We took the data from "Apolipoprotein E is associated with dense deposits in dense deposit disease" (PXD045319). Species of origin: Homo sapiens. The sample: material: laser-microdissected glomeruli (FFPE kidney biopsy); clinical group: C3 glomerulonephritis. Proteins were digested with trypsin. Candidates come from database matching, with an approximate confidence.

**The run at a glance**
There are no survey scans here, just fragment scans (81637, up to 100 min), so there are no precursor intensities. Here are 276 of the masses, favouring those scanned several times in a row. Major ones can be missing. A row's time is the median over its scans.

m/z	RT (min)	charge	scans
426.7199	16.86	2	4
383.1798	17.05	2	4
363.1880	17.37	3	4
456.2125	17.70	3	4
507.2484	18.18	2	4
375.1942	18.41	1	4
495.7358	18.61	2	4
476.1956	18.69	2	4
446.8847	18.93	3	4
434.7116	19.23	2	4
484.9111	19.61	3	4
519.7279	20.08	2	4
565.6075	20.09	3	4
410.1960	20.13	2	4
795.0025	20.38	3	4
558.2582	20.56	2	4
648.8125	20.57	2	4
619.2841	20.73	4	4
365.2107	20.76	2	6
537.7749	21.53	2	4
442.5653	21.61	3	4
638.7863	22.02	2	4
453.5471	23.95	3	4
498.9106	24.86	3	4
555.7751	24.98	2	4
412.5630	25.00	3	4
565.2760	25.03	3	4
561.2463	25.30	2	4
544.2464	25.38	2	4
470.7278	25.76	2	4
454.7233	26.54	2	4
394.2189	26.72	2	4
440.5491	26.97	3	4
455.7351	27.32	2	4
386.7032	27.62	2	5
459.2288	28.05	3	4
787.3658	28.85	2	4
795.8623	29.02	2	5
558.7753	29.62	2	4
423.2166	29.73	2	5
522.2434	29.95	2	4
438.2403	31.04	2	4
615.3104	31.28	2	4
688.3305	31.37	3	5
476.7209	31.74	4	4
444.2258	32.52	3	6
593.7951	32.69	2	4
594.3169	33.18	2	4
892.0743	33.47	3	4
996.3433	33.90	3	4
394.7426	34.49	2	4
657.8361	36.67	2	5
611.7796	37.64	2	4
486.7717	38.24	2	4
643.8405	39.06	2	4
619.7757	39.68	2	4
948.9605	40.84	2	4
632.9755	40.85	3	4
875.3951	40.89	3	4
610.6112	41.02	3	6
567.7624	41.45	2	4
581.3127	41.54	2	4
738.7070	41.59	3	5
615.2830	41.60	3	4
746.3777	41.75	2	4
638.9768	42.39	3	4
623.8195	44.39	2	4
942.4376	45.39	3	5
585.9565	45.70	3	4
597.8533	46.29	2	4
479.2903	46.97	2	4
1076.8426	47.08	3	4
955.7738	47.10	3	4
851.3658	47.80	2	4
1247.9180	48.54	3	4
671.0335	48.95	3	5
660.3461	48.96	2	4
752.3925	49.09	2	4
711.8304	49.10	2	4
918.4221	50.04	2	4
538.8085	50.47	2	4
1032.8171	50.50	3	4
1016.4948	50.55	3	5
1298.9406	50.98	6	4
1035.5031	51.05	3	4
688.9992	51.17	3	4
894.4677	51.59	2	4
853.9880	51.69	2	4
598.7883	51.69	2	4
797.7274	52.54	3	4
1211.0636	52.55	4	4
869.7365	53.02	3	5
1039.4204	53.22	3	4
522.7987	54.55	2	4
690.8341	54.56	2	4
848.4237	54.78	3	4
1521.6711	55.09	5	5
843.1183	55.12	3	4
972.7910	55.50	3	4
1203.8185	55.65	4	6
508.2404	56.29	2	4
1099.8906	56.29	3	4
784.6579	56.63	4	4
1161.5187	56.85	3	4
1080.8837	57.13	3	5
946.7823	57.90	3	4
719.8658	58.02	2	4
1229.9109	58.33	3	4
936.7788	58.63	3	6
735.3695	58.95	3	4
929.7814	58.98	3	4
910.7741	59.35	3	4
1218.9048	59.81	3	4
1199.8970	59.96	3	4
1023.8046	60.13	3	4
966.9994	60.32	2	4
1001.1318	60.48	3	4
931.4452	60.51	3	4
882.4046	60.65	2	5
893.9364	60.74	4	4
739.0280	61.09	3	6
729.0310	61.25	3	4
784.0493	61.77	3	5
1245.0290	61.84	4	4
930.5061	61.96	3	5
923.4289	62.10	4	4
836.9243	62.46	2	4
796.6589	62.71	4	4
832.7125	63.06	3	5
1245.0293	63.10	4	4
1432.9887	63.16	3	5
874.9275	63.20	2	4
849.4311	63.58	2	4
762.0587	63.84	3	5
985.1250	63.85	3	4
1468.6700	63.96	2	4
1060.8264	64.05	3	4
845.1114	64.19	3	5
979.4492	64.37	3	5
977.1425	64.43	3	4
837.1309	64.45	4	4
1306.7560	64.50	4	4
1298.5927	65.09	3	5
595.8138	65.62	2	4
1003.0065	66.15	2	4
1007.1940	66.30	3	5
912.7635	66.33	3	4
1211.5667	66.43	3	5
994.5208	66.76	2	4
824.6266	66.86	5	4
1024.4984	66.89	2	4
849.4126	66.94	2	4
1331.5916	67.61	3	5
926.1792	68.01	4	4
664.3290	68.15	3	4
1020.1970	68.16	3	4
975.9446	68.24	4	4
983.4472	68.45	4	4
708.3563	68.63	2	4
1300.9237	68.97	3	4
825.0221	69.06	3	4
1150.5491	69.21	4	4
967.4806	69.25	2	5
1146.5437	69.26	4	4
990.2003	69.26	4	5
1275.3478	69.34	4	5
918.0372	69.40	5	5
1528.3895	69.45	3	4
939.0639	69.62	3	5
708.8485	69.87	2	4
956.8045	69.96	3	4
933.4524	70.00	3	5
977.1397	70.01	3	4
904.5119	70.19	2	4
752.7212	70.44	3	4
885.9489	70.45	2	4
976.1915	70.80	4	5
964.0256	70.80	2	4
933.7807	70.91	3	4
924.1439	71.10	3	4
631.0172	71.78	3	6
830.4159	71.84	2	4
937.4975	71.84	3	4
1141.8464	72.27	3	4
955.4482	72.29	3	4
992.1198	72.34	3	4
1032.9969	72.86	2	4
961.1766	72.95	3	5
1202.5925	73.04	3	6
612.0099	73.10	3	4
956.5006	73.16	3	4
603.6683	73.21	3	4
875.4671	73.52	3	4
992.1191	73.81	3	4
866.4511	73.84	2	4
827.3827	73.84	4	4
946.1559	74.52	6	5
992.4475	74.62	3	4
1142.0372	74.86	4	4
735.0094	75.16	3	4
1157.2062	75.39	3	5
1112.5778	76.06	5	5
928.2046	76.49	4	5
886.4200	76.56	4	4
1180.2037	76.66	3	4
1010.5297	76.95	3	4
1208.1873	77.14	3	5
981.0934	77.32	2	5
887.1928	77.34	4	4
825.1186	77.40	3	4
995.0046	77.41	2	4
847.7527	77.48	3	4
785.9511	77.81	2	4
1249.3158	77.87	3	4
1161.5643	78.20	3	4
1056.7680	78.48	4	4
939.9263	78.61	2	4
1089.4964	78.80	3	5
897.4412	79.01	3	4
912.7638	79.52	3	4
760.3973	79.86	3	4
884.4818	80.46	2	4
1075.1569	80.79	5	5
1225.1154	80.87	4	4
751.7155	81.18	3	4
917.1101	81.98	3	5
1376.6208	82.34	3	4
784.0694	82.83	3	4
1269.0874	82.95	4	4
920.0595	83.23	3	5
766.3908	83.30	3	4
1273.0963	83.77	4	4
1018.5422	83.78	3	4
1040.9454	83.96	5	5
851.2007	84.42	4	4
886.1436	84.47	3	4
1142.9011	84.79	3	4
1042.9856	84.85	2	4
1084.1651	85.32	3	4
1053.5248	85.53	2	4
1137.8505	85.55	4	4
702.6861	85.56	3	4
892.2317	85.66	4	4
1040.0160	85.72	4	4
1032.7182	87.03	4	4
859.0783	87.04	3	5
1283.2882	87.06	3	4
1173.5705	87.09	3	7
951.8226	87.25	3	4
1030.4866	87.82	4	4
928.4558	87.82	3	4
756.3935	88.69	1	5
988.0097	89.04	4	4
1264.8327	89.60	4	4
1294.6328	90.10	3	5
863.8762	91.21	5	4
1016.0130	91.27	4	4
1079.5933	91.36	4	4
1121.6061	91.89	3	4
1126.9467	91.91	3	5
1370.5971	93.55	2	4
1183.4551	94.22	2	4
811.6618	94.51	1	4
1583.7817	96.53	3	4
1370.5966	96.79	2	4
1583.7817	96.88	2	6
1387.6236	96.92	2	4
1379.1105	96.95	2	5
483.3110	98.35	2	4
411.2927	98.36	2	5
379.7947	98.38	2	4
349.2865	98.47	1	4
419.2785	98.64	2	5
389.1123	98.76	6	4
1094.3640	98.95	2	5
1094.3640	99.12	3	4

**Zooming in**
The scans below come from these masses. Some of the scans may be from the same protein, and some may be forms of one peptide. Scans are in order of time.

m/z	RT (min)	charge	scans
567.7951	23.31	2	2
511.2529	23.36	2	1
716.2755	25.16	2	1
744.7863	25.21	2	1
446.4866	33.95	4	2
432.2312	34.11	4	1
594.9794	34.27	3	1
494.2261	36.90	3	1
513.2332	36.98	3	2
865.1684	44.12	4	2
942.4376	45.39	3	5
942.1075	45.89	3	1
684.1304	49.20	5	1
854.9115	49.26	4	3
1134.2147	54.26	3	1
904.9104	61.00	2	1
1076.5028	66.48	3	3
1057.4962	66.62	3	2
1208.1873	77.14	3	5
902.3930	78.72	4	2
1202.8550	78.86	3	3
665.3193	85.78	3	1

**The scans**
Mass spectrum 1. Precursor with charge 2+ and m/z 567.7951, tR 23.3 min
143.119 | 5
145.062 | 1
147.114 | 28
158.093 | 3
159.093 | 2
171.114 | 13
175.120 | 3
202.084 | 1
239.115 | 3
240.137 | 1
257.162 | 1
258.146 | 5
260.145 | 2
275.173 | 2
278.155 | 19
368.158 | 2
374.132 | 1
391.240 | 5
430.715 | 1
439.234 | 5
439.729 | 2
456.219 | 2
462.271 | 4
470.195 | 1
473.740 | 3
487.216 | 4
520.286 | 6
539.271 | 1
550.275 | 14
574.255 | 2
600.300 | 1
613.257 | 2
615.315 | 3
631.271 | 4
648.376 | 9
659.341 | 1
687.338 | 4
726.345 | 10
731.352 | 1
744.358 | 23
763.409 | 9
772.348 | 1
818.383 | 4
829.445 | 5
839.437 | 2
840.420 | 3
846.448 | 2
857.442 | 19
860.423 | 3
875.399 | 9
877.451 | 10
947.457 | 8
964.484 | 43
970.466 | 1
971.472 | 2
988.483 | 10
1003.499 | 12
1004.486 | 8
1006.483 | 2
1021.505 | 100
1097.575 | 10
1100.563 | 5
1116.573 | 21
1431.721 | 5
Possible sequences:
1. LGSNDKEIMK - very high
Protein: Tubulointerstitial nephritis antigen-like (TINAGL1, Q9GZM7)
Explained peaks: 143.119 a2, 145.062 internal GS, 147.114 y1, 171.114 b2, 202.084 internal SN, 240.137 b3-H2O, 258.146 b3, 260.145 y2-H2O, 278.155 y2, 374.132 internal GSND, 391.240 y3, 430.715 y7-NH3²⁺, 470.195 b5-NH3, 473.740 y8-H2O²⁺, 487.216 b5, 520.286 y4, 615.315 b6, 648.376 y5, 726.345 b7-H2O, 744.358 b7, 763.409 y6, 829.445 a8, 839.437 b8-H2O, 840.420 b8-NH3, 857.442 b8, 860.423 y7-NH3, 877.451 y7, 947.457 y8-NH3, 964.484 y8, 970.466 b9-H2O, 971.472 b9-H2O isotope, 988.483 b9, 1003.499 y9-H2O, 1004.486 y9-NH3, 1021.505 y9

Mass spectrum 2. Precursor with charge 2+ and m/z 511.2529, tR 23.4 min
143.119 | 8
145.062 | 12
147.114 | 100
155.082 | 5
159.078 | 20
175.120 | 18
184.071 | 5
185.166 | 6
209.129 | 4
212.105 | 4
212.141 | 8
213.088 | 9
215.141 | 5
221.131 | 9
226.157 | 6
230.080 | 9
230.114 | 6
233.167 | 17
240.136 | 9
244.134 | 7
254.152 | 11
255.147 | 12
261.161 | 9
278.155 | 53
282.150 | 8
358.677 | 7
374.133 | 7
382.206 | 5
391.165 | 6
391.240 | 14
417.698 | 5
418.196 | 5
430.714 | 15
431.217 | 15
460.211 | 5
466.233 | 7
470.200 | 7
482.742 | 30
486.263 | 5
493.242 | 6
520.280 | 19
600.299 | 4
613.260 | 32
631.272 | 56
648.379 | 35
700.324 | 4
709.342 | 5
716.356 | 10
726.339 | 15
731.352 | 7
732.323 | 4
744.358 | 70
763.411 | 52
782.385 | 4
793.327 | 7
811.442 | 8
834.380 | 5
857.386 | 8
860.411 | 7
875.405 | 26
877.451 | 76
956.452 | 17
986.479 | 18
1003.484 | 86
Compared with scan 1, the neutral mass is about 113.08 Da lighter. Shared peaks include scan 1's y1, y2, y3, y4, y5, y6 and y7. Moved by the same mass: scan 1's b3 to 145.062 (b2 here), b5 to 374.133 (b4 here), b7 to 631.272 (b6 here), b8 to 744.358 (b7 here), b9 to 875.405 (b8 here).
Possible sequences:
1. GSNDKEIMK - very high
Protein: Tubulointerstitial nephritis antigen-like (TINAGL1, Q9GZM7)
Explained peaks: 145.062 b2, 147.114 y1, 230.080 internal ND, 278.155 y2, 374.133 b4, 382.206 y6²⁺, 391.240 y3, 430.714 y7-NH3²⁺, 431.217 y7-NH3²⁺ isotope, 482.742 y8²⁺, 486.263 internal DKEI, 520.280 y4, 613.260 b6-H2O, 631.272 b6, 648.379 y5, 744.358 b7, 763.411 y6, 857.386 b8-H2O, 875.405 b8, 877.451 y7

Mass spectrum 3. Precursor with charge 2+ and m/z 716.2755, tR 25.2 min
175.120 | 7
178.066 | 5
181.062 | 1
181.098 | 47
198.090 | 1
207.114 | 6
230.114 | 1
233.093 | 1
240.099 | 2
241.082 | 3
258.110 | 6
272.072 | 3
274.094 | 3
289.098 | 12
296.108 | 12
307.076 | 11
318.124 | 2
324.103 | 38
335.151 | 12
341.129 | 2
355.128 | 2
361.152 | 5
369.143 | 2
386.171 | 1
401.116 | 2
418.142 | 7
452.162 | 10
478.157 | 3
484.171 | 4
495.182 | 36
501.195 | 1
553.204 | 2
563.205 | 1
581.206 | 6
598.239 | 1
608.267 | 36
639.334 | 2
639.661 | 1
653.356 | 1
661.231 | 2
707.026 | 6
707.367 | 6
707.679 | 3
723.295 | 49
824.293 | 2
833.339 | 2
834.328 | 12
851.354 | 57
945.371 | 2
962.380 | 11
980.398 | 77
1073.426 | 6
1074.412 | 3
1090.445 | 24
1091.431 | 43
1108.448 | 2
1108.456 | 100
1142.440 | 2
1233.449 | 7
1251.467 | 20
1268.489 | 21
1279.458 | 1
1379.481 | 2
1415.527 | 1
Possible sequences:
1. YC(+57.02)QEQDLC(+57.02)C(+57.02)R - very high
Protein: Tubulointerstitial nephritis antigen-like (TINAGL1, Q9GZM7)
Explained peaks: 175.120 y1, 230.114 internal QE-CO, 240.099 internal QE-H2O, 258.110 internal QE, 289.098 internal C(+57.02)Q, 296.108 a2, 318.124 y2-NH3, 324.103 b2, 335.151 y2, 386.171 internal QEQ, 418.142 internal C(+57.02)QE, 452.162 b3, 478.157 y3-NH3, 495.182 y3, 501.195 internal QEQD, 581.206 b4, 608.267 y4, 723.295 y5, 824.293 b6, 833.339 y6-H2O, 834.328 y6-NH3, 851.354 y6, 962.380 y7-H2O, 980.398 y7, 1090.445 y8-H2O, 1091.431 y8-NH3, 1108.448 y8, 1251.467 y9-NH3, 1268.489 y9

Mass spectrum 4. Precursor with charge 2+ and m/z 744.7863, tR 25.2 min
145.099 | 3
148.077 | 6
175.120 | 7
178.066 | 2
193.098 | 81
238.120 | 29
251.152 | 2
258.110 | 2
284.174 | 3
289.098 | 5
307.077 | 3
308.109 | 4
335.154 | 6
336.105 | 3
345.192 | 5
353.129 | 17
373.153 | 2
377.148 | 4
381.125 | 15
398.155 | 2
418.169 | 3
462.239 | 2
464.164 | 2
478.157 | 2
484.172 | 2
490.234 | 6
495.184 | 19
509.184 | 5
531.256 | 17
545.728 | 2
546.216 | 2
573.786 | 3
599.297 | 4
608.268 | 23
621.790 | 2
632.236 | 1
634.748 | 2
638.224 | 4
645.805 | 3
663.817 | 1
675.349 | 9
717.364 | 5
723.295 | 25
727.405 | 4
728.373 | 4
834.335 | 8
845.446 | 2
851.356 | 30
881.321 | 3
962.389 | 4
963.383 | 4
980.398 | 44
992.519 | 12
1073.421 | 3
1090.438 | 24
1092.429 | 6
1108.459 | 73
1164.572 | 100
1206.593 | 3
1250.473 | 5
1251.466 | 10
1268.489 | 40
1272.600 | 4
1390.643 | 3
Against scan 3, this peptide measures about 57.02 Da heavier. Recurring here: scan 3's y2, y3, y4, y5, y6, y7, y8 and y9. Moved by the same mass: that scan's b2 to 381.125, b3 to 509.184, b4 to 638.224, b6 to 881.321.
Possible sequences:
1. (+57.02)-YC(+57.02)QEQDLC(+57.02)C(+57.02)R - high
Protein: Tubulointerstitial nephritis antigen-like (TINAGL1, Q9GZM7)
Explained peaks: 175.120 y1, 193.098 a1, 258.110 internal QE, 289.098 internal C(+57.02)Q, 335.154 y2, 353.129 a2, 381.125 b2, 478.157 y3-NH3, 495.184 y3, 509.184 b3, 545.728 y8-H2O²⁺, 546.216 y8-NH3²⁺, 608.268 y4, 634.748 y9²⁺, 638.224 b4, 723.295 y5, 834.335 y6-NH3, 851.356 y6, 881.321 b6, 962.389 y7-H2O, 980.398 y7, 1090.438 y8-H2O, 1108.459 y8, 1250.473 y9-H2O, 1251.466 y9-NH3, 1268.489 y9

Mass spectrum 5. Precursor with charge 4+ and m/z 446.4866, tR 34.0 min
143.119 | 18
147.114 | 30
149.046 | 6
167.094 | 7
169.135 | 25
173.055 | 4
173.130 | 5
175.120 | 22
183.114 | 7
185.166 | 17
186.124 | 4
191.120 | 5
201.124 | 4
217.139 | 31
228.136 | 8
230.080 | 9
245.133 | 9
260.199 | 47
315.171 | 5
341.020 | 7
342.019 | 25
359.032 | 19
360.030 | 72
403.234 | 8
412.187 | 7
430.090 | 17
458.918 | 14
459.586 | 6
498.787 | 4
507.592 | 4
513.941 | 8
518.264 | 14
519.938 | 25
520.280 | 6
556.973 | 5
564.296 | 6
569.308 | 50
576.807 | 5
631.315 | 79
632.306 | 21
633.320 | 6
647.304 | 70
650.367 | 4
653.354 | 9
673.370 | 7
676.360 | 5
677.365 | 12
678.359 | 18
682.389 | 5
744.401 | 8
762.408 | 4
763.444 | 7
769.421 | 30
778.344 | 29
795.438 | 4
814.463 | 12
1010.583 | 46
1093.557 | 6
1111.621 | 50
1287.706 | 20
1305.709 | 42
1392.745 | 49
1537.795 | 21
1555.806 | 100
Possible sequences:
1. GGIYSH(+57.02)TPVSLGRPER - high
Protein: Tubulointerstitial nephritis antigen-like (TINAGL1, Q9GZM7)
Explained peaks: 175.120 y1, 228.136 b3, 556.973 y14³⁺, 653.354 y11²⁺, 814.463 y7, 1010.583 y9, 1111.621 y10, 1287.706 y11-H2O, 1305.709 y11, 1392.745 y12, 1537.795 y13-H2O, 1555.806 y13

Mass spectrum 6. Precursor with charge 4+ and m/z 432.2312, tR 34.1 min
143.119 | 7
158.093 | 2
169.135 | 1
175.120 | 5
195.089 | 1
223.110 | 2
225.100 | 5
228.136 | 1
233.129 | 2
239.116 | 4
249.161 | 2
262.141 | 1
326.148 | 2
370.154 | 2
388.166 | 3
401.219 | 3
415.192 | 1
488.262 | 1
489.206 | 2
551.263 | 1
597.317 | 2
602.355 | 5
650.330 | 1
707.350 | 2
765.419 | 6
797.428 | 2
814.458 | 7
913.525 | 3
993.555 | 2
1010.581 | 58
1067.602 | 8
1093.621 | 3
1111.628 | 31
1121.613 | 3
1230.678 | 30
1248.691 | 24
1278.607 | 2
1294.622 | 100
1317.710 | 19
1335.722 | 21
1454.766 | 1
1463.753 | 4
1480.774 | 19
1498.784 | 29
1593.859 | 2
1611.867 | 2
Relative to scan 5, this peptide measures about 57.02 Da lighter. The peaks in common include scan 5's b3, y1, y7, y9 and y10. Shifted by that mass: that scan's y11 to 1248.691, y12 to 1335.722, y13 to 1498.784.
Possible sequences:
1. GGIYSHTPVSLGRPER - very high
Protein: Tubulointerstitial nephritis antigen-like (TINAGL1, Q9GZM7)
Explained peaks: 158.093 y1-NH3, 175.120 y1, 225.100 internal SH, 228.136 b3, 239.116 internal HT, 326.148 internal SHT, 370.154 internal YSH-H2O, 388.166 internal YSH, 401.219 y3, 597.317 y5-NH3, 797.428 y7-NH3, 814.458 y7, 913.525 y8, 993.555 y9-NH3, 1010.581 y9, 1093.621 y10-H2O, 1111.628 y10, 1230.678 y11-H2O, 1248.691 y11, 1317.710 y12-H2O, 1335.722 y12, 1480.774 y13-H2O, 1498.784 y13, 1593.859 y14-H2O, 1611.867 y14

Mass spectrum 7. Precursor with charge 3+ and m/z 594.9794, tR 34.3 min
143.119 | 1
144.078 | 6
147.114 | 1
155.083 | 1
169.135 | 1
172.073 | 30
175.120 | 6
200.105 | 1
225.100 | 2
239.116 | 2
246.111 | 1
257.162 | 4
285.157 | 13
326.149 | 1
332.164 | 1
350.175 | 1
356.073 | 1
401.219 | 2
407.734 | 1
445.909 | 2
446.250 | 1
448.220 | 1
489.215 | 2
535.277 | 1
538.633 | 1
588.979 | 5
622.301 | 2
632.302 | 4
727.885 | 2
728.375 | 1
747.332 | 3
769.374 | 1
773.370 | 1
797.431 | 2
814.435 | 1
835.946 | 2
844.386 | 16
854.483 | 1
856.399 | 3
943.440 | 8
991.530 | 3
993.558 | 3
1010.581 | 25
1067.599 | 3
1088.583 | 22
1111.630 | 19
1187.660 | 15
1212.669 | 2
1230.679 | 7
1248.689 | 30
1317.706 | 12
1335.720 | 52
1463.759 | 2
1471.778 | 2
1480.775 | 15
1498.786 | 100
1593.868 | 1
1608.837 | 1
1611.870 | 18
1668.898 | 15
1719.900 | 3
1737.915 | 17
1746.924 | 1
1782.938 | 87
The same neutral mass as scan 5, at another charge and at about the same time. A modification may sit on another residue here, which would move the fragments between the two sites. Shared peaks include that scan's y1, y9 and y10.
Possible sequences:
1. (+57.02)-GGIYSHTPVSLGRPER - high
Protein: Tubulointerstitial nephritis antigen-like (TINAGL1, Q9GZM7)
Explained peaks: 144.078 a2, 172.073 b2, 175.120 y1, 225.100 internal SH, 239.116 internal HT, 257.162 a3, 285.157 b3, 326.149 internal SHT, 401.219 y3, 407.734 y7²⁺, 448.220 b4, 489.215 internal YSHT, 588.979 p-H2O³⁺, 773.370 b7, 797.431 y7-NH3, 993.558 y9-NH3, 1010.581 y9, 1111.630 y10, 1230.679 y11-H2O, 1248.689 y11, 1317.706 y12-H2O, 1335.720 y12, 1480.775 y13-H2O, 1498.786 y13, 1593.868 y14-H2O, 1608.837 b15, 1611.870 y14, 1668.898 y15, 1782.938 p

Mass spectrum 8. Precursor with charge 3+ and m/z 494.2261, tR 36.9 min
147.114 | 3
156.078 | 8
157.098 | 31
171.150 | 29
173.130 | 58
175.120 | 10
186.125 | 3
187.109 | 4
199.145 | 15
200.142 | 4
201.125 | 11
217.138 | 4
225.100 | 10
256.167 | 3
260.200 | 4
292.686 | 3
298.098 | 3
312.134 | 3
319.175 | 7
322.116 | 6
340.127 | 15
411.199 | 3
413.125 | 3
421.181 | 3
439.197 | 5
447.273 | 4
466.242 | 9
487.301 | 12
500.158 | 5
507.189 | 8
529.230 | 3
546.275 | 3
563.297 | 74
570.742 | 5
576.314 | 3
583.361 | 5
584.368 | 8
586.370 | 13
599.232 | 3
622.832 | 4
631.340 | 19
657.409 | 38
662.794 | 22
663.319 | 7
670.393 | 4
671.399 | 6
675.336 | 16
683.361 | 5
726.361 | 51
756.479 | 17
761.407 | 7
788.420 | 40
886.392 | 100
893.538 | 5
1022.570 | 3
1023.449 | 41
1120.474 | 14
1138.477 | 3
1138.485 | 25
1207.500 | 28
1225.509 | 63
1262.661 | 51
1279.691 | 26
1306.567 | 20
Possible sequences:
1. GVVSDHC(+57.02)YPFSGR - very high
Protein: Tubulointerstitial nephritis antigen-like (TINAGL1, Q9GZM7)
Explained peaks: 157.098 b2, 171.150 internal VV-CO, 175.120 y1, 187.109 internal VS, 199.145 internal VV, 256.167 b3, 298.098 internal HC(+57.02), 319.175 y3, 322.116 internal SDH-H2O, 340.127 internal SDH, 413.125 internal DHC(+57.02), 439.197 internal VSDH, 466.242 y4, 500.158 internal SDHC(+57.02), 546.275 y5-NH3, 563.297 y5, 662.794 y11²⁺, 726.361 y6, 886.392 y7, 1023.449 y8, 1120.474 y9-H2O, 1138.477 y9, 1207.500 y10-H2O, 1225.509 y10, 1306.567 b12
Probable co-eluting peptide: SLQEEHVAVAQLR (3+, m/z 493.94): 201.125 b2, 487.301 y4, 586.370 y5, 657.409 y6, 756.479 y7, 893.538 y8

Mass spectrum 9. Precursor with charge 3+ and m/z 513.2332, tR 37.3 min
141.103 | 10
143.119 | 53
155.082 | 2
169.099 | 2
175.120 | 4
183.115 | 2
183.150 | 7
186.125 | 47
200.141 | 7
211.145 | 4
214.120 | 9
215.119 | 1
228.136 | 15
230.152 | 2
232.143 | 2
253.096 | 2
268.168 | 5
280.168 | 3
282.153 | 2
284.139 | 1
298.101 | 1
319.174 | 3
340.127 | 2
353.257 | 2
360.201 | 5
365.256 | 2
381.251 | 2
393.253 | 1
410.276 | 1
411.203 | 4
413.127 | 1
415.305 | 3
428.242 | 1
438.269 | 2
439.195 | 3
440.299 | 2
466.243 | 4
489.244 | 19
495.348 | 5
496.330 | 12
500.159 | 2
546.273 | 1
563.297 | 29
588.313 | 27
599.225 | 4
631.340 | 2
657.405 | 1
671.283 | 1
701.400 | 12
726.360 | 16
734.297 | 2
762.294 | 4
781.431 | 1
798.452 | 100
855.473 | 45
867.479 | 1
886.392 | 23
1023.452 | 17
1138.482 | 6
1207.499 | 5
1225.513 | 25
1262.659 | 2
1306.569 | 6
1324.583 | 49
Relative to scan 8, this peptide measures about 57.02 Da heavier. Recurring here: that scan's y3, y4, y5, y6, y7, y8, y9 and y10. Moved by the same mass: scan 8's b2 to 214.120.
Possible sequences:
1. (+57.02)-GVVSDHC(+57.02)YPFSGR - moderate
Protein: Tubulointerstitial nephritis antigen-like (TINAGL1, Q9GZM7), if the peptide is right
Explained peaks: 175.120 y1, 186.125 a2, 214.120 b2, 215.119 y2-NH3, 232.143 y2, 282.153 y5²⁺, 319.174 y3, 340.127 internal SDH, 413.127 internal DHC(+57.02), 439.195 internal VSDH, 466.243 y4, 500.159 internal SDHC(+57.02), 546.273 y5-NH3, 563.297 y5, 726.360 y6, 886.392 y7, 1023.452 y8, 1138.482 y9, 1207.499 y10-H2O, 1225.513 y10, 1306.569 b11, 1324.583 y11

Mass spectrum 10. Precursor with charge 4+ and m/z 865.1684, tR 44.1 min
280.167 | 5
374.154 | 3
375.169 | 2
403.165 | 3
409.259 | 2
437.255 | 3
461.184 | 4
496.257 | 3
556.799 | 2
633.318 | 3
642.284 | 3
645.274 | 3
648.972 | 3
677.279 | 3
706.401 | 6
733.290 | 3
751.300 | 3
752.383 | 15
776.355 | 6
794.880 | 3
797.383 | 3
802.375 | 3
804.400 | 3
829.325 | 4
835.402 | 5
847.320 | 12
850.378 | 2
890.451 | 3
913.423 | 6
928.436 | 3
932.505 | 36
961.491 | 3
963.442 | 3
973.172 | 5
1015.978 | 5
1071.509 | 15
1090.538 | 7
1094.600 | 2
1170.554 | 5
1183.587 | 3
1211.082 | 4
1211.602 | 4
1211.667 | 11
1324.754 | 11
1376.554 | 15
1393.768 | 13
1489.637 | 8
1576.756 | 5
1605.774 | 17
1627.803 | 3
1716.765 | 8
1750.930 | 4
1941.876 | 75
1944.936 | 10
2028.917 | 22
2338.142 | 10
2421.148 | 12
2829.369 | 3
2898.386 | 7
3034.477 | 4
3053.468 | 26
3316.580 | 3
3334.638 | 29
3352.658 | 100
Possible sequences:
1. VSIHSLGH(+57.02)MTPVLSPQNLLSC(+57.02)DTHQQQGC(+57.02)R - very low
Protein: Tubulointerstitial nephritis antigen-like (TINAGL1, Q9GZM7), if the peptide is right
Explained peaks: 409.259 a4, 437.255 b4, 645.274 y10²⁺, 776.355 y6, 850.378 y14-NH3²⁺, 913.423 y7, 1071.509 y18²⁺, 1211.082 y21-H2O²⁺, 1211.602 y21-NH3²⁺, 1376.554 y11, 1489.637 y12, 1627.803 y28-NH3²⁺, 1716.765 y14, 1941.876 y16, 2028.917 y17, 2338.142 y20, 2421.148 y21-H2O

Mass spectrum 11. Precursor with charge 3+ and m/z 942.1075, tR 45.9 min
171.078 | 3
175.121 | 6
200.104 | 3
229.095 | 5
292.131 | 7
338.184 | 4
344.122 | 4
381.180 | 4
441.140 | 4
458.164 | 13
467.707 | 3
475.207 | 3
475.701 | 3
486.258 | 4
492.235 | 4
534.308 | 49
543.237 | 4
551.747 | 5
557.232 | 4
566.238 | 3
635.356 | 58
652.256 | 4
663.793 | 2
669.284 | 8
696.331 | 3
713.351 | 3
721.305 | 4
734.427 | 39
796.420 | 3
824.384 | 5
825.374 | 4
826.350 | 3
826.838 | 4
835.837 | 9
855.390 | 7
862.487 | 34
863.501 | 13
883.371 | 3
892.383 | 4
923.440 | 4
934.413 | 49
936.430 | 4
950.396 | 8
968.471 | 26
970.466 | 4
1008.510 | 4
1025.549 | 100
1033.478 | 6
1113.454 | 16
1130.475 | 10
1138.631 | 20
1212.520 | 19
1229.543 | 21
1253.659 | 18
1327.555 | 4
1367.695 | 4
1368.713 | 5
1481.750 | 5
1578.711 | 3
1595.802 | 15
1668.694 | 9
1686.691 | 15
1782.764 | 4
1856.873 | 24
Possible sequences:
1. QATAHC(+57.02)PNSYVNNNDIYQVTPVYR - very high
Protein: Tubulointerstitial nephritis antigen-like (TINAGL1, Q9GZM7)
Explained peaks: 175.121 y1, 200.104 b2, 229.095 internal NN, 292.131 internal YQ, 338.184 y2, 344.122 internal NND, 458.164 internal NNND, 475.207 b9-H2O²⁺, 475.701 b9-NH3²⁺, 534.308 y4, 557.232 b10-NH3²⁺, 635.356 y5, 652.256 b6-NH3, 663.793 b12-NH3²⁺, 669.284 b6, 734.427 y6, 862.487 y7, 936.430 p-NH3³⁺, 950.396 b9-NH3, 1008.510 y8-NH3, 1025.549 y8, 1113.454 b10-NH3, 1130.475 b10, 1138.631 y9, 1212.520 b11-NH3, 1229.543 b11, 1253.659 y10, 1367.695 y11, 1481.750 y12, 1595.802 y13, 1668.694 b15-H2O, 1686.691 b15, 1782.764 b16-NH3

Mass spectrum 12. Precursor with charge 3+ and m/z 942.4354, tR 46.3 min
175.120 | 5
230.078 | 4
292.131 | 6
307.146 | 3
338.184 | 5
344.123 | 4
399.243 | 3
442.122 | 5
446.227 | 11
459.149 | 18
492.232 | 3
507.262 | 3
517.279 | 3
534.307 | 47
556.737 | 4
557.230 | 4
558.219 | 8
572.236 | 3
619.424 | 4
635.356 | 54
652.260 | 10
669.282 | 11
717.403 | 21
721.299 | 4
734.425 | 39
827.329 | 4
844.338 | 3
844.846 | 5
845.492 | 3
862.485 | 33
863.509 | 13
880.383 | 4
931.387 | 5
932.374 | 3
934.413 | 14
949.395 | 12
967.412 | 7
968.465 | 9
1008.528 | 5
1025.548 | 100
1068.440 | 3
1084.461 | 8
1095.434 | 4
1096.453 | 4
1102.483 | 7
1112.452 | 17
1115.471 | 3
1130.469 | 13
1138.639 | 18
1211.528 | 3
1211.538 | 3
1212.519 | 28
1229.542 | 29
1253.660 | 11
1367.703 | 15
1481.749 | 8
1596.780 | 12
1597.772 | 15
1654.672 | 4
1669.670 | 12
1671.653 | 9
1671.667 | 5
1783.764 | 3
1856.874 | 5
Against scan 11, the neutral mass is about 0.98 Da heavier. The peaks in common include that scan's y5, y6, y7, y8, y9, y10, y11 and y12. Shifted by that mass: scan 11's y13 to 1596.780.
Possible sequences:
1. QATAHC(+57.02)PNSYVN(+0.98)NNDIYQVTPVYR - moderate
2. QATAHC(+57.02)PNSYVNN(+0.98)NDIYQVTPVYR - very low
Protein: Tubulointerstitial nephritis antigen-like (TINAGL1, Q9GZM7)
Explained peaks for the first candidate: 175.120 y1, 230.078 internal N(+0.98)N, 292.131 internal YQ, 338.184 y2, 344.123 internal N(+0.98)NN, 459.149 internal N(+0.98)NND, 517.279 y4-NH3, 534.307 y4, 556.737 b10-H2O²⁺, 557.230 b10-NH3²⁺, 635.356 y5, 652.260 b6-NH3, 669.282 b6, 717.403 y6-NH3, 721.299 b13-NH3²⁺, 734.425 y6, 862.485 y7, 880.383 b8, 949.395 b9-H2O, 967.412 b9, 1008.528 y8-NH3, 1025.548 y8, 1102.483 a10, 1130.469 b10, 1138.639 y9, 1211.528 b11-H2O, 1212.519 b11-NH3, 1229.542 b11, 1253.660 y10, 1367.703 y11, 1481.749 y12, 1596.780 y13, 1597.772 y13 isotope, 1669.670 b15-H2O

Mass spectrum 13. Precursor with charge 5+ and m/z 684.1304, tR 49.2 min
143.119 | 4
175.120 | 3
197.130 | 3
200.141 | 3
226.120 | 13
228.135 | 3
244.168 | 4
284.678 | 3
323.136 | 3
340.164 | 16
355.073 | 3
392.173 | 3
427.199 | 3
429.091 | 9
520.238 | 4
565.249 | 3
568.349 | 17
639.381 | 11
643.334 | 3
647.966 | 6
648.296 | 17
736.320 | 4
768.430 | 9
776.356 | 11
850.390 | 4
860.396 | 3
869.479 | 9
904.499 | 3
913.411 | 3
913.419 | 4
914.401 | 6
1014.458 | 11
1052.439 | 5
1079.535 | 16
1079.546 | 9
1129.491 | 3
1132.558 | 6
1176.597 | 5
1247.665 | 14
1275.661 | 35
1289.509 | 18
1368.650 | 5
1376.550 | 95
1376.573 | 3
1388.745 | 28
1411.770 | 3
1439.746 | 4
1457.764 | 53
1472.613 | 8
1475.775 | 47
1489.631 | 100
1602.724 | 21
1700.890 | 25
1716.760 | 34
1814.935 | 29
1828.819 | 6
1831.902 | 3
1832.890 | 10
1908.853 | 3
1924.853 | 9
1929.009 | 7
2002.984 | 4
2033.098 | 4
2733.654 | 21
Possible sequences:
1. VSIHSLGHM(+15.99)TPVLSPQNLLSC(+57.02)DTHQQQGC(+57.02)R - very high
Protein: Tubulointerstitial nephritis antigen-like (TINAGL1, Q9GZM7)
Explained peaks: 175.120 y1, 197.130 internal PV, 200.141 internal NL-CO, 226.120 internal PQ, 228.135 internal NL, 340.164 internal PQN, 392.173 y3, 427.199 internal SPQN, 520.238 y4, 565.249 y9²⁺, 647.966 y16³⁺, 648.296 y5, 736.320 y12-H2O²⁺, 776.356 y6, 913.411 y7, 914.401 y15-NH3²⁺, 1014.458 y8, 1079.535 b10, 1129.491 y9, 1176.597 b11, 1247.665 a12, 1275.661 b12, 1289.509 y10, 1376.550 y11, 1388.745 b13, 1411.770 b14-CH4SO, 1457.764 b14-H2O, 1472.613 y12-NH3, 1475.775 b14, 1489.631 y12, 1602.724 y13, 1700.890 b16, 1716.760 y14, 1814.935 b17, 1924.853 y16-NH3

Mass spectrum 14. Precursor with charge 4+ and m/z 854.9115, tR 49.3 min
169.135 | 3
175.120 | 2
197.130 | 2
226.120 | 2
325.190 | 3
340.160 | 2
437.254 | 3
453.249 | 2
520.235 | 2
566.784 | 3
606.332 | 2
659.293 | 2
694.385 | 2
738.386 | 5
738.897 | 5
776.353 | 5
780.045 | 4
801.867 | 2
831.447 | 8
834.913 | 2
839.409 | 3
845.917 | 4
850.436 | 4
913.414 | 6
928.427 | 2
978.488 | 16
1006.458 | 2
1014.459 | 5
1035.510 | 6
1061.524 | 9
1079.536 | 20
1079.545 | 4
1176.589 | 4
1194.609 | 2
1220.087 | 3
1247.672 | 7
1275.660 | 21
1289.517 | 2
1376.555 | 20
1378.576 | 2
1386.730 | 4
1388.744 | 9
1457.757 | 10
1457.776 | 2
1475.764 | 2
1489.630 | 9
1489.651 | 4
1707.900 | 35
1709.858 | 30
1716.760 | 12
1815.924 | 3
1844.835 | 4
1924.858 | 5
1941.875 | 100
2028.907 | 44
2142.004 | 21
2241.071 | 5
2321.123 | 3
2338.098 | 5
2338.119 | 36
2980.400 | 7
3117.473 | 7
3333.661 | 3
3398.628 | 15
Same neutral mass as scan 13, in a different charge state and at about the same time. Recurring here: scan 13's y4, y6, y7, y8, y10, y11, y12 and y14.
Possible sequences:
1. VSIHSLGHM(+15.99)TPVLSPQNLLSC(+57.02)DTHQQQGC(+57.02)R - very high
Protein: Tubulointerstitial nephritis antigen-like (TINAGL1, Q9GZM7)
Explained peaks: 169.135 internal PV-CO, 175.120 y1, 197.130 internal PV, 226.120 internal PQ, 437.254 b4, 453.249 internal PQNL, 520.235 y4, 694.385 b7, 738.386 b14²⁺, 776.353 y6, 780.045 y20³⁺, 801.867 y13²⁺, 831.447 b8, 913.414 y7, 978.488 b9, 1006.458 y17-NH3²⁺, 1014.459 y8, 1061.524 b10-H2O, 1079.536 b10, 1176.589 b11, 1220.087 y21²⁺, 1247.672 a12, 1275.660 b12, 1289.517 y10, 1376.555 y11, 1388.744 b13, 1457.757 b14-H2O, 1475.764 b14, 1489.630 y12, 1716.760 y14, 1844.835 y15, 1924.858 y16-NH3, 1941.875 y16, 2028.907 y17, 2142.004 y18, 2241.071 y19, 2321.123 y20-NH3, 2338.098 y20, 2980.400 y26, 3117.473 y27

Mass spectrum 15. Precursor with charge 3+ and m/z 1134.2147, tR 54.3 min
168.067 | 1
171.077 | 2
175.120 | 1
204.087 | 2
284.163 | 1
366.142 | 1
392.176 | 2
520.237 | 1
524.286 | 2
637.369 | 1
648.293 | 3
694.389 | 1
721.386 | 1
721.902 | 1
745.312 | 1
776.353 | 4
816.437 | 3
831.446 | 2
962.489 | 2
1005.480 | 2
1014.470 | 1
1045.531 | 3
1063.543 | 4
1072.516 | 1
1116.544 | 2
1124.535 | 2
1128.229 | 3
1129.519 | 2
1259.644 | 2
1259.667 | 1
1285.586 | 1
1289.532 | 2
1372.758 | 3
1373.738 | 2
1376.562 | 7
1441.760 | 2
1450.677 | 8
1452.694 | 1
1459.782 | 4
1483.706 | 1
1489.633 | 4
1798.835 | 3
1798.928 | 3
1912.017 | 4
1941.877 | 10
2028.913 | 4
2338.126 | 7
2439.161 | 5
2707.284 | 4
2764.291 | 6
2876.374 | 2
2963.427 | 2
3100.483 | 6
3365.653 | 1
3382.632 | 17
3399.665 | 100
Compared with scan 13, this peptide measures about 15.99 Da lighter. Recurring here: that scan's y3, y4, y5, y6, y8, y10, y11 and y12. Moved by the same mass: scan 13's b10 to 1063.543, b12 to 1259.667, b13 to 1372.758, b14 to 1459.782, b17 to 1798.928.
Possible sequences:
1. VSIHSLGHMTPVLSPQNLLSC(+57.02)DTHQQQGC(+57.02)R - very high
Protein: Tubulointerstitial nephritis antigen-like (TINAGL1, Q9GZM7)
Explained peaks: 175.120 y1, 392.176 y3, 520.237 y4, 524.286 b5, 637.369 b6, 648.293 y5, 694.389 b7, 721.386 b14-H2O²⁺, 745.312 y12²⁺, 776.353 y6, 831.446 b8, 962.489 b9, 1014.470 y8, 1045.531 b10-H2O, 1063.543 b10, 1128.229 p-H2O³⁺, 1259.667 b12, 1285.586 y22²⁺, 1289.532 y10, 1372.758 b13, 1376.562 y11, 1441.760 b14-H2O, 1459.782 b14, 1489.633 y12, 1798.928 b17, 1912.017 b18, 1941.877 y16, 2028.913 y17, 2338.126 y20, 2439.161 y21, 2707.284 y23, 2764.291 y24

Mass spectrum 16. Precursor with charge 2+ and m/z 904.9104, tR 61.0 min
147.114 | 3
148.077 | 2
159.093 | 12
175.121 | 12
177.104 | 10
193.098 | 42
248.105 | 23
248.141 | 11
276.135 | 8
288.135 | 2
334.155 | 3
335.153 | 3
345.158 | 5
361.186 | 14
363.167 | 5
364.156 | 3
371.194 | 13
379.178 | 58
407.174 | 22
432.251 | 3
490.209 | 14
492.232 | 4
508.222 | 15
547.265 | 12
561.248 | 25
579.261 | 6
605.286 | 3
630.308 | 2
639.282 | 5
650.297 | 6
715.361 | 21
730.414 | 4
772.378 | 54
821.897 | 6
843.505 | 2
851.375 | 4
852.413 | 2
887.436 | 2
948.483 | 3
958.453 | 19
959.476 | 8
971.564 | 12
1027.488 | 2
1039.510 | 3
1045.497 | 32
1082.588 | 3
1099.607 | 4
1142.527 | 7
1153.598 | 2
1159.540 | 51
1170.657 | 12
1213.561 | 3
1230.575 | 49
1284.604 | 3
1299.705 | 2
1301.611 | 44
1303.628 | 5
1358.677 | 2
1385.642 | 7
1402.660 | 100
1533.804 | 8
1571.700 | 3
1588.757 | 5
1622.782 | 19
Possible sequences:
1. (+57.02)-YWTAANSWGPAWGER - high
Protein: Tubulointerstitial nephritis antigen-like (TINAGL1, Q9GZM7)
Explained peaks: 159.093 imm. W, 175.121 y1, 193.098 a1, 288.135 internal WT, 361.186 y3, 379.178 a2, 407.174 b2, 490.209 b3-H2O, 508.222 b3, 547.265 y4, 561.248 b4-H2O, 579.261 b4, 650.297 b5, 715.361 y6, 772.378 y7, 851.375 b7, 958.453 y8, 1027.488 y9-H2O, 1045.497 y9, 1159.540 y10, 1213.561 y11-NH3, 1230.575 y11, 1301.611 y12, 1385.642 y13-NH3, 1402.660 y13, 1571.700 y14-NH3, 1588.757 y14

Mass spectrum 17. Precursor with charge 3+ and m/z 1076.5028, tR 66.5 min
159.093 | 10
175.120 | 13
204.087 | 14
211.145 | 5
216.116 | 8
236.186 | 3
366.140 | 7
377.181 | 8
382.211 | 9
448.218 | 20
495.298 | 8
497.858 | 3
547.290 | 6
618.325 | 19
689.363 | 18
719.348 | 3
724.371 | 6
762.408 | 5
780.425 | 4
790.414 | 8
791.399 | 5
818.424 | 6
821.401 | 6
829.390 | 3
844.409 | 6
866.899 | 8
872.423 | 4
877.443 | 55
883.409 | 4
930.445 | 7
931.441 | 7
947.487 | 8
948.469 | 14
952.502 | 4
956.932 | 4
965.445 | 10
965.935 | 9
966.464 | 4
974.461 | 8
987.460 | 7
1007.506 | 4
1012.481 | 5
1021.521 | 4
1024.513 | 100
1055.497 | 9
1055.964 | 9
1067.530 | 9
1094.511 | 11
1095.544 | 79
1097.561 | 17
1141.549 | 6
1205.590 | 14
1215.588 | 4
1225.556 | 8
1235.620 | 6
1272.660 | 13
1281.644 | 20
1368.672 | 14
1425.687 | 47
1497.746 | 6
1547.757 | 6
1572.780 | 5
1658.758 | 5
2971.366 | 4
Possible sequences:
1. (+57.02)-WPNLIHEPLDQGNC(+57.02)AGSWAFSTAAVASDR - low
2. WPNLIH(+57.02)EPLDQGNC(+57.02)AGSWAFSTAAVASDR - very low
Protein: Tubulointerstitial nephritis antigen-like (TINAGL1, Q9GZM7), if the peptide is right
Explained peaks for the first candidate: 159.093 imm. W, 175.120 y1, 211.145 internal PL, 216.116 a1, 377.181 y3, 448.218 y4, 547.290 y5, 618.325 y6, 689.363 y7, 790.414 y8, 818.424 b6, 877.443 y9, 930.445 b16²⁺, 947.487 b7, 965.445 b17-NH3²⁺, 1007.506 y10-NH3, 1024.513 y10, 1095.544 y11, 1272.660 b10, 1281.644 y12, 1368.672 y13, 1425.687 y14

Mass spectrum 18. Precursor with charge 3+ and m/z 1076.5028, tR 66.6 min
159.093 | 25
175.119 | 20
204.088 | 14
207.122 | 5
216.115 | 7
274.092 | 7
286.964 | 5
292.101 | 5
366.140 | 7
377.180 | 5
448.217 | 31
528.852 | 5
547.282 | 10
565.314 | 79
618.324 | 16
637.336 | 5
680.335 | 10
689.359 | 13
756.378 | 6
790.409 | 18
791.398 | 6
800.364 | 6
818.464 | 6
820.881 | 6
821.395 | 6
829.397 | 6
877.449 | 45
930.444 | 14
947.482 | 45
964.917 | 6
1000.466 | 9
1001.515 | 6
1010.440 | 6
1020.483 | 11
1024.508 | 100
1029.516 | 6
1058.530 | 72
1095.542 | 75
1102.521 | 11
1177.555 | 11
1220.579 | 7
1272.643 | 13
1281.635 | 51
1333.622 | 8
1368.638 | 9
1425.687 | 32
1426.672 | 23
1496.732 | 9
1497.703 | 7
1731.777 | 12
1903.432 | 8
Possible sequences:
1. (+57.02)-WPNLIHEPLDQGNC(+57.02)AGSWAFSTAAVASDR - low
2. WPNLIH(+57.02)EPLDQGNC(+57.02)AGSWAFSTAAVASDR - very low
Protein: Tubulointerstitial nephritis antigen-like (TINAGL1, Q9GZM7), if the peptide is right
Explained peaks for the first candidate: 159.093 imm. W, 175.119 y1, 216.115 a1, 377.180 y3, 448.217 y4, 547.282 y5, 618.324 y6, 689.359 y7, 790.409 y8, 877.449 y9, 930.444 b16²⁺, 947.482 b7, 1024.508 y10, 1095.542 y11, 1102.521 b19²⁺, 1272.643 b10, 1281.635 y12, 1368.638 y13, 1425.687 y14, 1496.732 y15, 1731.777 b14

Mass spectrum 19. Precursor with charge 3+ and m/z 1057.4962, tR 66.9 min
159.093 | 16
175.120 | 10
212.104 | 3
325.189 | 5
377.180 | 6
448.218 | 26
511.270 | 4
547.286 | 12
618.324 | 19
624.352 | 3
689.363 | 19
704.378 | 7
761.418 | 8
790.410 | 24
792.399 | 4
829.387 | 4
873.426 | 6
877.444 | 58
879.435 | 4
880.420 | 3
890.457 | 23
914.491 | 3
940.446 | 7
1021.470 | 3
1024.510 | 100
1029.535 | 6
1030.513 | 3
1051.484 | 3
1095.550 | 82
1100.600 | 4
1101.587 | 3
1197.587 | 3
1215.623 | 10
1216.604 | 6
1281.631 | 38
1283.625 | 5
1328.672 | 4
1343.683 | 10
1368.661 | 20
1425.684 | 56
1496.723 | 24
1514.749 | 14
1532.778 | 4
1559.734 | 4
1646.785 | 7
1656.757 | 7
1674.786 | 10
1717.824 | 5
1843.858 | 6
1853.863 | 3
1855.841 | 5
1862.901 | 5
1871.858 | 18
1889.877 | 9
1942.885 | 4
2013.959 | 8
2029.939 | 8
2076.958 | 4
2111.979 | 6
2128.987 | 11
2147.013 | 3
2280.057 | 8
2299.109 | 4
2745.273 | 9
Possible sequences:
1. WPNLIHEPLDQGNC(+57.02)AGSWAFSTAAVASDR - very high
Protein: Tubulointerstitial nephritis antigen-like (TINAGL1, Q9GZM7)
Explained peaks: 159.093 imm. W, 175.120 y1, 212.104 internal PN, 325.189 internal PNL, 377.180 y3, 448.218 y4, 511.270 b4, 547.286 y5, 618.324 y6, 624.352 b5, 689.363 y7, 704.378 internal PNLIHE, 761.418 b6, 790.410 y8, 829.387 b14-NH3²⁺, 873.426 b7-NH3, 877.444 y9, 890.457 b7, 1024.510 y10, 1095.550 y11, 1100.600 b9, 1215.623 b10, 1281.631 y12, 1343.683 b11, 1368.661 y13, 1425.684 y14, 1496.723 y15, 1514.749 b13, 1646.785 a14, 1656.757 y16, 1674.786 b14, 1871.858 b17-H2O, 1889.877 b17, 2128.987 b19-H2O

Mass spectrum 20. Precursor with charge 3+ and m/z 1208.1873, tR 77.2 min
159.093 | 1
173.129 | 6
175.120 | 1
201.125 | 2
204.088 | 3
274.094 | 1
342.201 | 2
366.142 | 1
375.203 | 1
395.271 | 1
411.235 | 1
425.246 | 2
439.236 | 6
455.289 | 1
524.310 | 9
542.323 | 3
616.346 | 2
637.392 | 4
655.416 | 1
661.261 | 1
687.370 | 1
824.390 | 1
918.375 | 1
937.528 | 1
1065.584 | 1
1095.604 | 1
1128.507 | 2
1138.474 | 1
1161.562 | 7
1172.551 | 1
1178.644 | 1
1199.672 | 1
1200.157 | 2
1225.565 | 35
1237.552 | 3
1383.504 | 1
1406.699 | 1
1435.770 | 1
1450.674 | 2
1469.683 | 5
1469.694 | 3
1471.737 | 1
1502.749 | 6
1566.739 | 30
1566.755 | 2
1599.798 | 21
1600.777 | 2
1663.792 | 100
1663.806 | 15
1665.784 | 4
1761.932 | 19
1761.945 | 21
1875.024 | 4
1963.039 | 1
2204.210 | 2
Possible sequences:
1. TVSDC(+57.02)C(+57.02)PDFWDFC(+57.02)LGVPPPFPPIQGC(+57.02)M(+15.99)HGGR - high
Protein: Tubulointerstitial nephritis antigen-like (TINAGL1, Q9GZM7)
Explained peaks: 159.093 imm. W, 173.129 a2, 175.120 y1, 201.125 b2, 439.236 internal PPPF, 661.261 internal PDFWD, 918.375 y8, 1128.507 y10, 1161.562 y11-CH4SO, 1225.565 y11, 1383.504 b11, 1450.674 y25²⁺, 1469.683 y13, 1502.749 y14-CH4SO, 1566.739 y14, 1599.798 y15-CH4SO, 1663.792 y15

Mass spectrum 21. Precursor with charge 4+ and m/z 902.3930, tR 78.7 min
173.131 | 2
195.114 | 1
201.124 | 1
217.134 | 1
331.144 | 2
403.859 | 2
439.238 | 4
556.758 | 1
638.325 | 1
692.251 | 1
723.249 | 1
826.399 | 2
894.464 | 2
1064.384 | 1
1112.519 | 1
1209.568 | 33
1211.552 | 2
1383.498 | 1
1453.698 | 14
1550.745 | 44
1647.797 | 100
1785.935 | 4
Compared with scan 20, this peptide measures about 16.00 Da lighter. Shared peaks include scan 20's b2 and b11. Moved by the same mass: that scan's y10 to 1112.519, y11 to 1209.568, y13 to 1453.698, y14 to 1550.745, y15 to 1647.797.
Possible sequences:
1. TVSDC(+57.02)C(+57.02)PDFWDFC(+57.02)LGVPPPFPPIQGC(+57.02)MHGGR - high
Protein: Tubulointerstitial nephritis antigen-like (TINAGL1, Q9GZM7)
Explained peaks: 173.131 a2, 195.114 internal PP, 201.124 b2, 331.144 internal C(+57.02)LG, 403.859 y11³⁺, 439.238 internal PPPF, 556.758 y10²⁺, 723.249 b6, 1064.384 b9-H2O, 1112.519 y10, 1209.568 y11, 1383.498 b11, 1453.698 y13, 1550.745 y14, 1647.797 y15

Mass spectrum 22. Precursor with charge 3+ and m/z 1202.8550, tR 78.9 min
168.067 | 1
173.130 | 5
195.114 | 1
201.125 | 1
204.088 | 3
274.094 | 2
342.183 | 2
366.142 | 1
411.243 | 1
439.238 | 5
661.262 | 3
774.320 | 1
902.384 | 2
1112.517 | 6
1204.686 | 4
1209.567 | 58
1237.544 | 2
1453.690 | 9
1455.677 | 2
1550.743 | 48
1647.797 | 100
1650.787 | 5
The same neutral mass as scan 21, in a different charge state and at about the same time. Recurring here: scan 21's b2, y10, y11, y13, y14 and y15.
Possible sequences:
1. TVSDC(+57.02)C(+57.02)PDFWDFC(+57.02)LGVPPPFPPIQGC(+57.02)MHGGR - high
Protein: Tubulointerstitial nephritis antigen-like (TINAGL1, Q9GZM7)
Explained peaks: 173.130 a2, 195.114 internal PP, 201.125 b2, 342.183 internal PPF, 439.238 internal PPPF, 661.262 internal PDFWD, 774.320 y7, 902.384 y8, 1112.517 y10, 1209.567 y11, 1453.690 y13, 1550.743 y14, 1647.797 y15

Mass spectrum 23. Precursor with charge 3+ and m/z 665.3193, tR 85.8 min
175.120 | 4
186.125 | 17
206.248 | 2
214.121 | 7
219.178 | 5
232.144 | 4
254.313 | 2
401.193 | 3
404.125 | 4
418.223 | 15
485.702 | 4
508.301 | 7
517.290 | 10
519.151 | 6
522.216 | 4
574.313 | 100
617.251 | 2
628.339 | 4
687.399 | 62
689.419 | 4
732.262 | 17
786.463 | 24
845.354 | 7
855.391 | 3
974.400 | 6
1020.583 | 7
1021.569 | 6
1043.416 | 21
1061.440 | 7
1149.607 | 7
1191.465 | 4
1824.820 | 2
Possible sequences:
1. (+57.02)-GVNEC(+57.02)DIESFVLGVWGR - moderate
Protein: Tubulointerstitial nephritis antigen-like (TINAGL1, Q9GZM7), if the peptide is right
Explained peaks: 175.120 y1, 186.125 a2, 214.121 b2, 232.144 y2, 401.193 y3-NH3, 404.125 internal NEC(+57.02), 418.223 y3, 517.290 y4, 519.151 internal NEC(+57.02)D, 574.313 y5, 617.251 b5, 687.399 y6, 732.262 b6, 786.463 y7, 845.354 b7, 974.400 b8, 1020.583 y9, 1043.416 b9-H2O, 1061.440 b9, 1149.607 y10, 1191.465 b10-NH3

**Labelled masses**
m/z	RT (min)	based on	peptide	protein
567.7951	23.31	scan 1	LGSNDKEIMK	TINAGL1
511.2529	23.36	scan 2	GSNDKEIMK	TINAGL1
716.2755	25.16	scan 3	YC(+57.02)QEQDLC(+57.02)C(+57.02)R	TINAGL1
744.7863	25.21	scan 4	(+57.02)-YC(+57.02)QEQDLC(+57.02)C(+57.02)R	TINAGL1
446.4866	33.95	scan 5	GGIYSH(+57.02)TPVSLGRPER	TINAGL1
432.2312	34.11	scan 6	GGIYSHTPVSLGRPER	TINAGL1
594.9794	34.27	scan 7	(+57.02)-GGIYSHTPVSLGRPER	TINAGL1
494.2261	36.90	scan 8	GVVSDHC(+57.02)YPFSGR	TINAGL1
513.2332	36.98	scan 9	(+57.02)-GVVSDHC(+57.02)YPFSGR (uncertain)	TINAGL1, if the peptide is right
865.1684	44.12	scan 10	VSIHSLGH(+57.02)MTPVLSPQNLLSC(+57.02)DTHQQQGC(+57.02)R (only a guess)	TINAGL1, if the peptide is right
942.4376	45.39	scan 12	QATAHC(+57.02)PNSYVN(+0.98)NNDIYQVTPVYR (site uncertain)	TINAGL1
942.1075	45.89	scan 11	QATAHC(+57.02)PNSYVNNNDIYQVTPVYR	TINAGL1
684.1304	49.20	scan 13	VSIHSLGHM(+15.99)TPVLSPQNLLSC(+57.02)DTHQQQGC(+57.02)R	TINAGL1
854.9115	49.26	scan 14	VSIHSLGHM(+15.99)TPVLSPQNLLSC(+57.02)DTHQQQGC(+57.02)R	TINAGL1
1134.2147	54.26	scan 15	VSIHSLGHMTPVLSPQNLLSC(+57.02)DTHQQQGC(+57.02)R	TINAGL1
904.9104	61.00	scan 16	(+57.02)-YWTAANSWGPAWGER	TINAGL1
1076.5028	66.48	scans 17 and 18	(+57.02)-WPNLIHEPLDQGNC(+57.02)AGSWAFSTAAVASDR (uncertain)	TINAGL1, if the peptide is right
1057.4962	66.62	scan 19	WPNLIHEPLDQGNC(+57.02)AGSWAFSTAAVASDR	TINAGL1
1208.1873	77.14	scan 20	TVSDC(+57.02)C(+57.02)PDFWDFC(+57.02)LGVPPPFPPIQGC(+57.02)M(+15.99)HGGR	TINAGL1
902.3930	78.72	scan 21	TVSDC(+57.02)C(+57.02)PDFWDFC(+57.02)LGVPPPFPPIQGC(+57.02)MHGGR	TINAGL1
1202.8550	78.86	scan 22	TVSDC(+57.02)C(+57.02)PDFWDFC(+57.02)LGVPPPFPPIQGC(+57.02)MHGGR	TINAGL1
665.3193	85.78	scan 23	(+57.02)-GVNEC(+57.02)DIESFVLGVWGR (uncertain)	TINAGL1, if the peptide is right

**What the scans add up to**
- Scans 1, 2, 3, 4, 5, 6, 7, 8, 11, 12, 13, 14, 15, 16, 19, 20, 21 and 22: 10 peptides of Tubulointerstitial nephritis antigen-like (TINAGL1, Q9GZM7). These scans cover residues 47-56, 80-110, 213-271, 286-298, 322-355, 378-393 and 420-434 of its 467 residues. Scans 9, 10, 17, 18 and 23 may belong here too.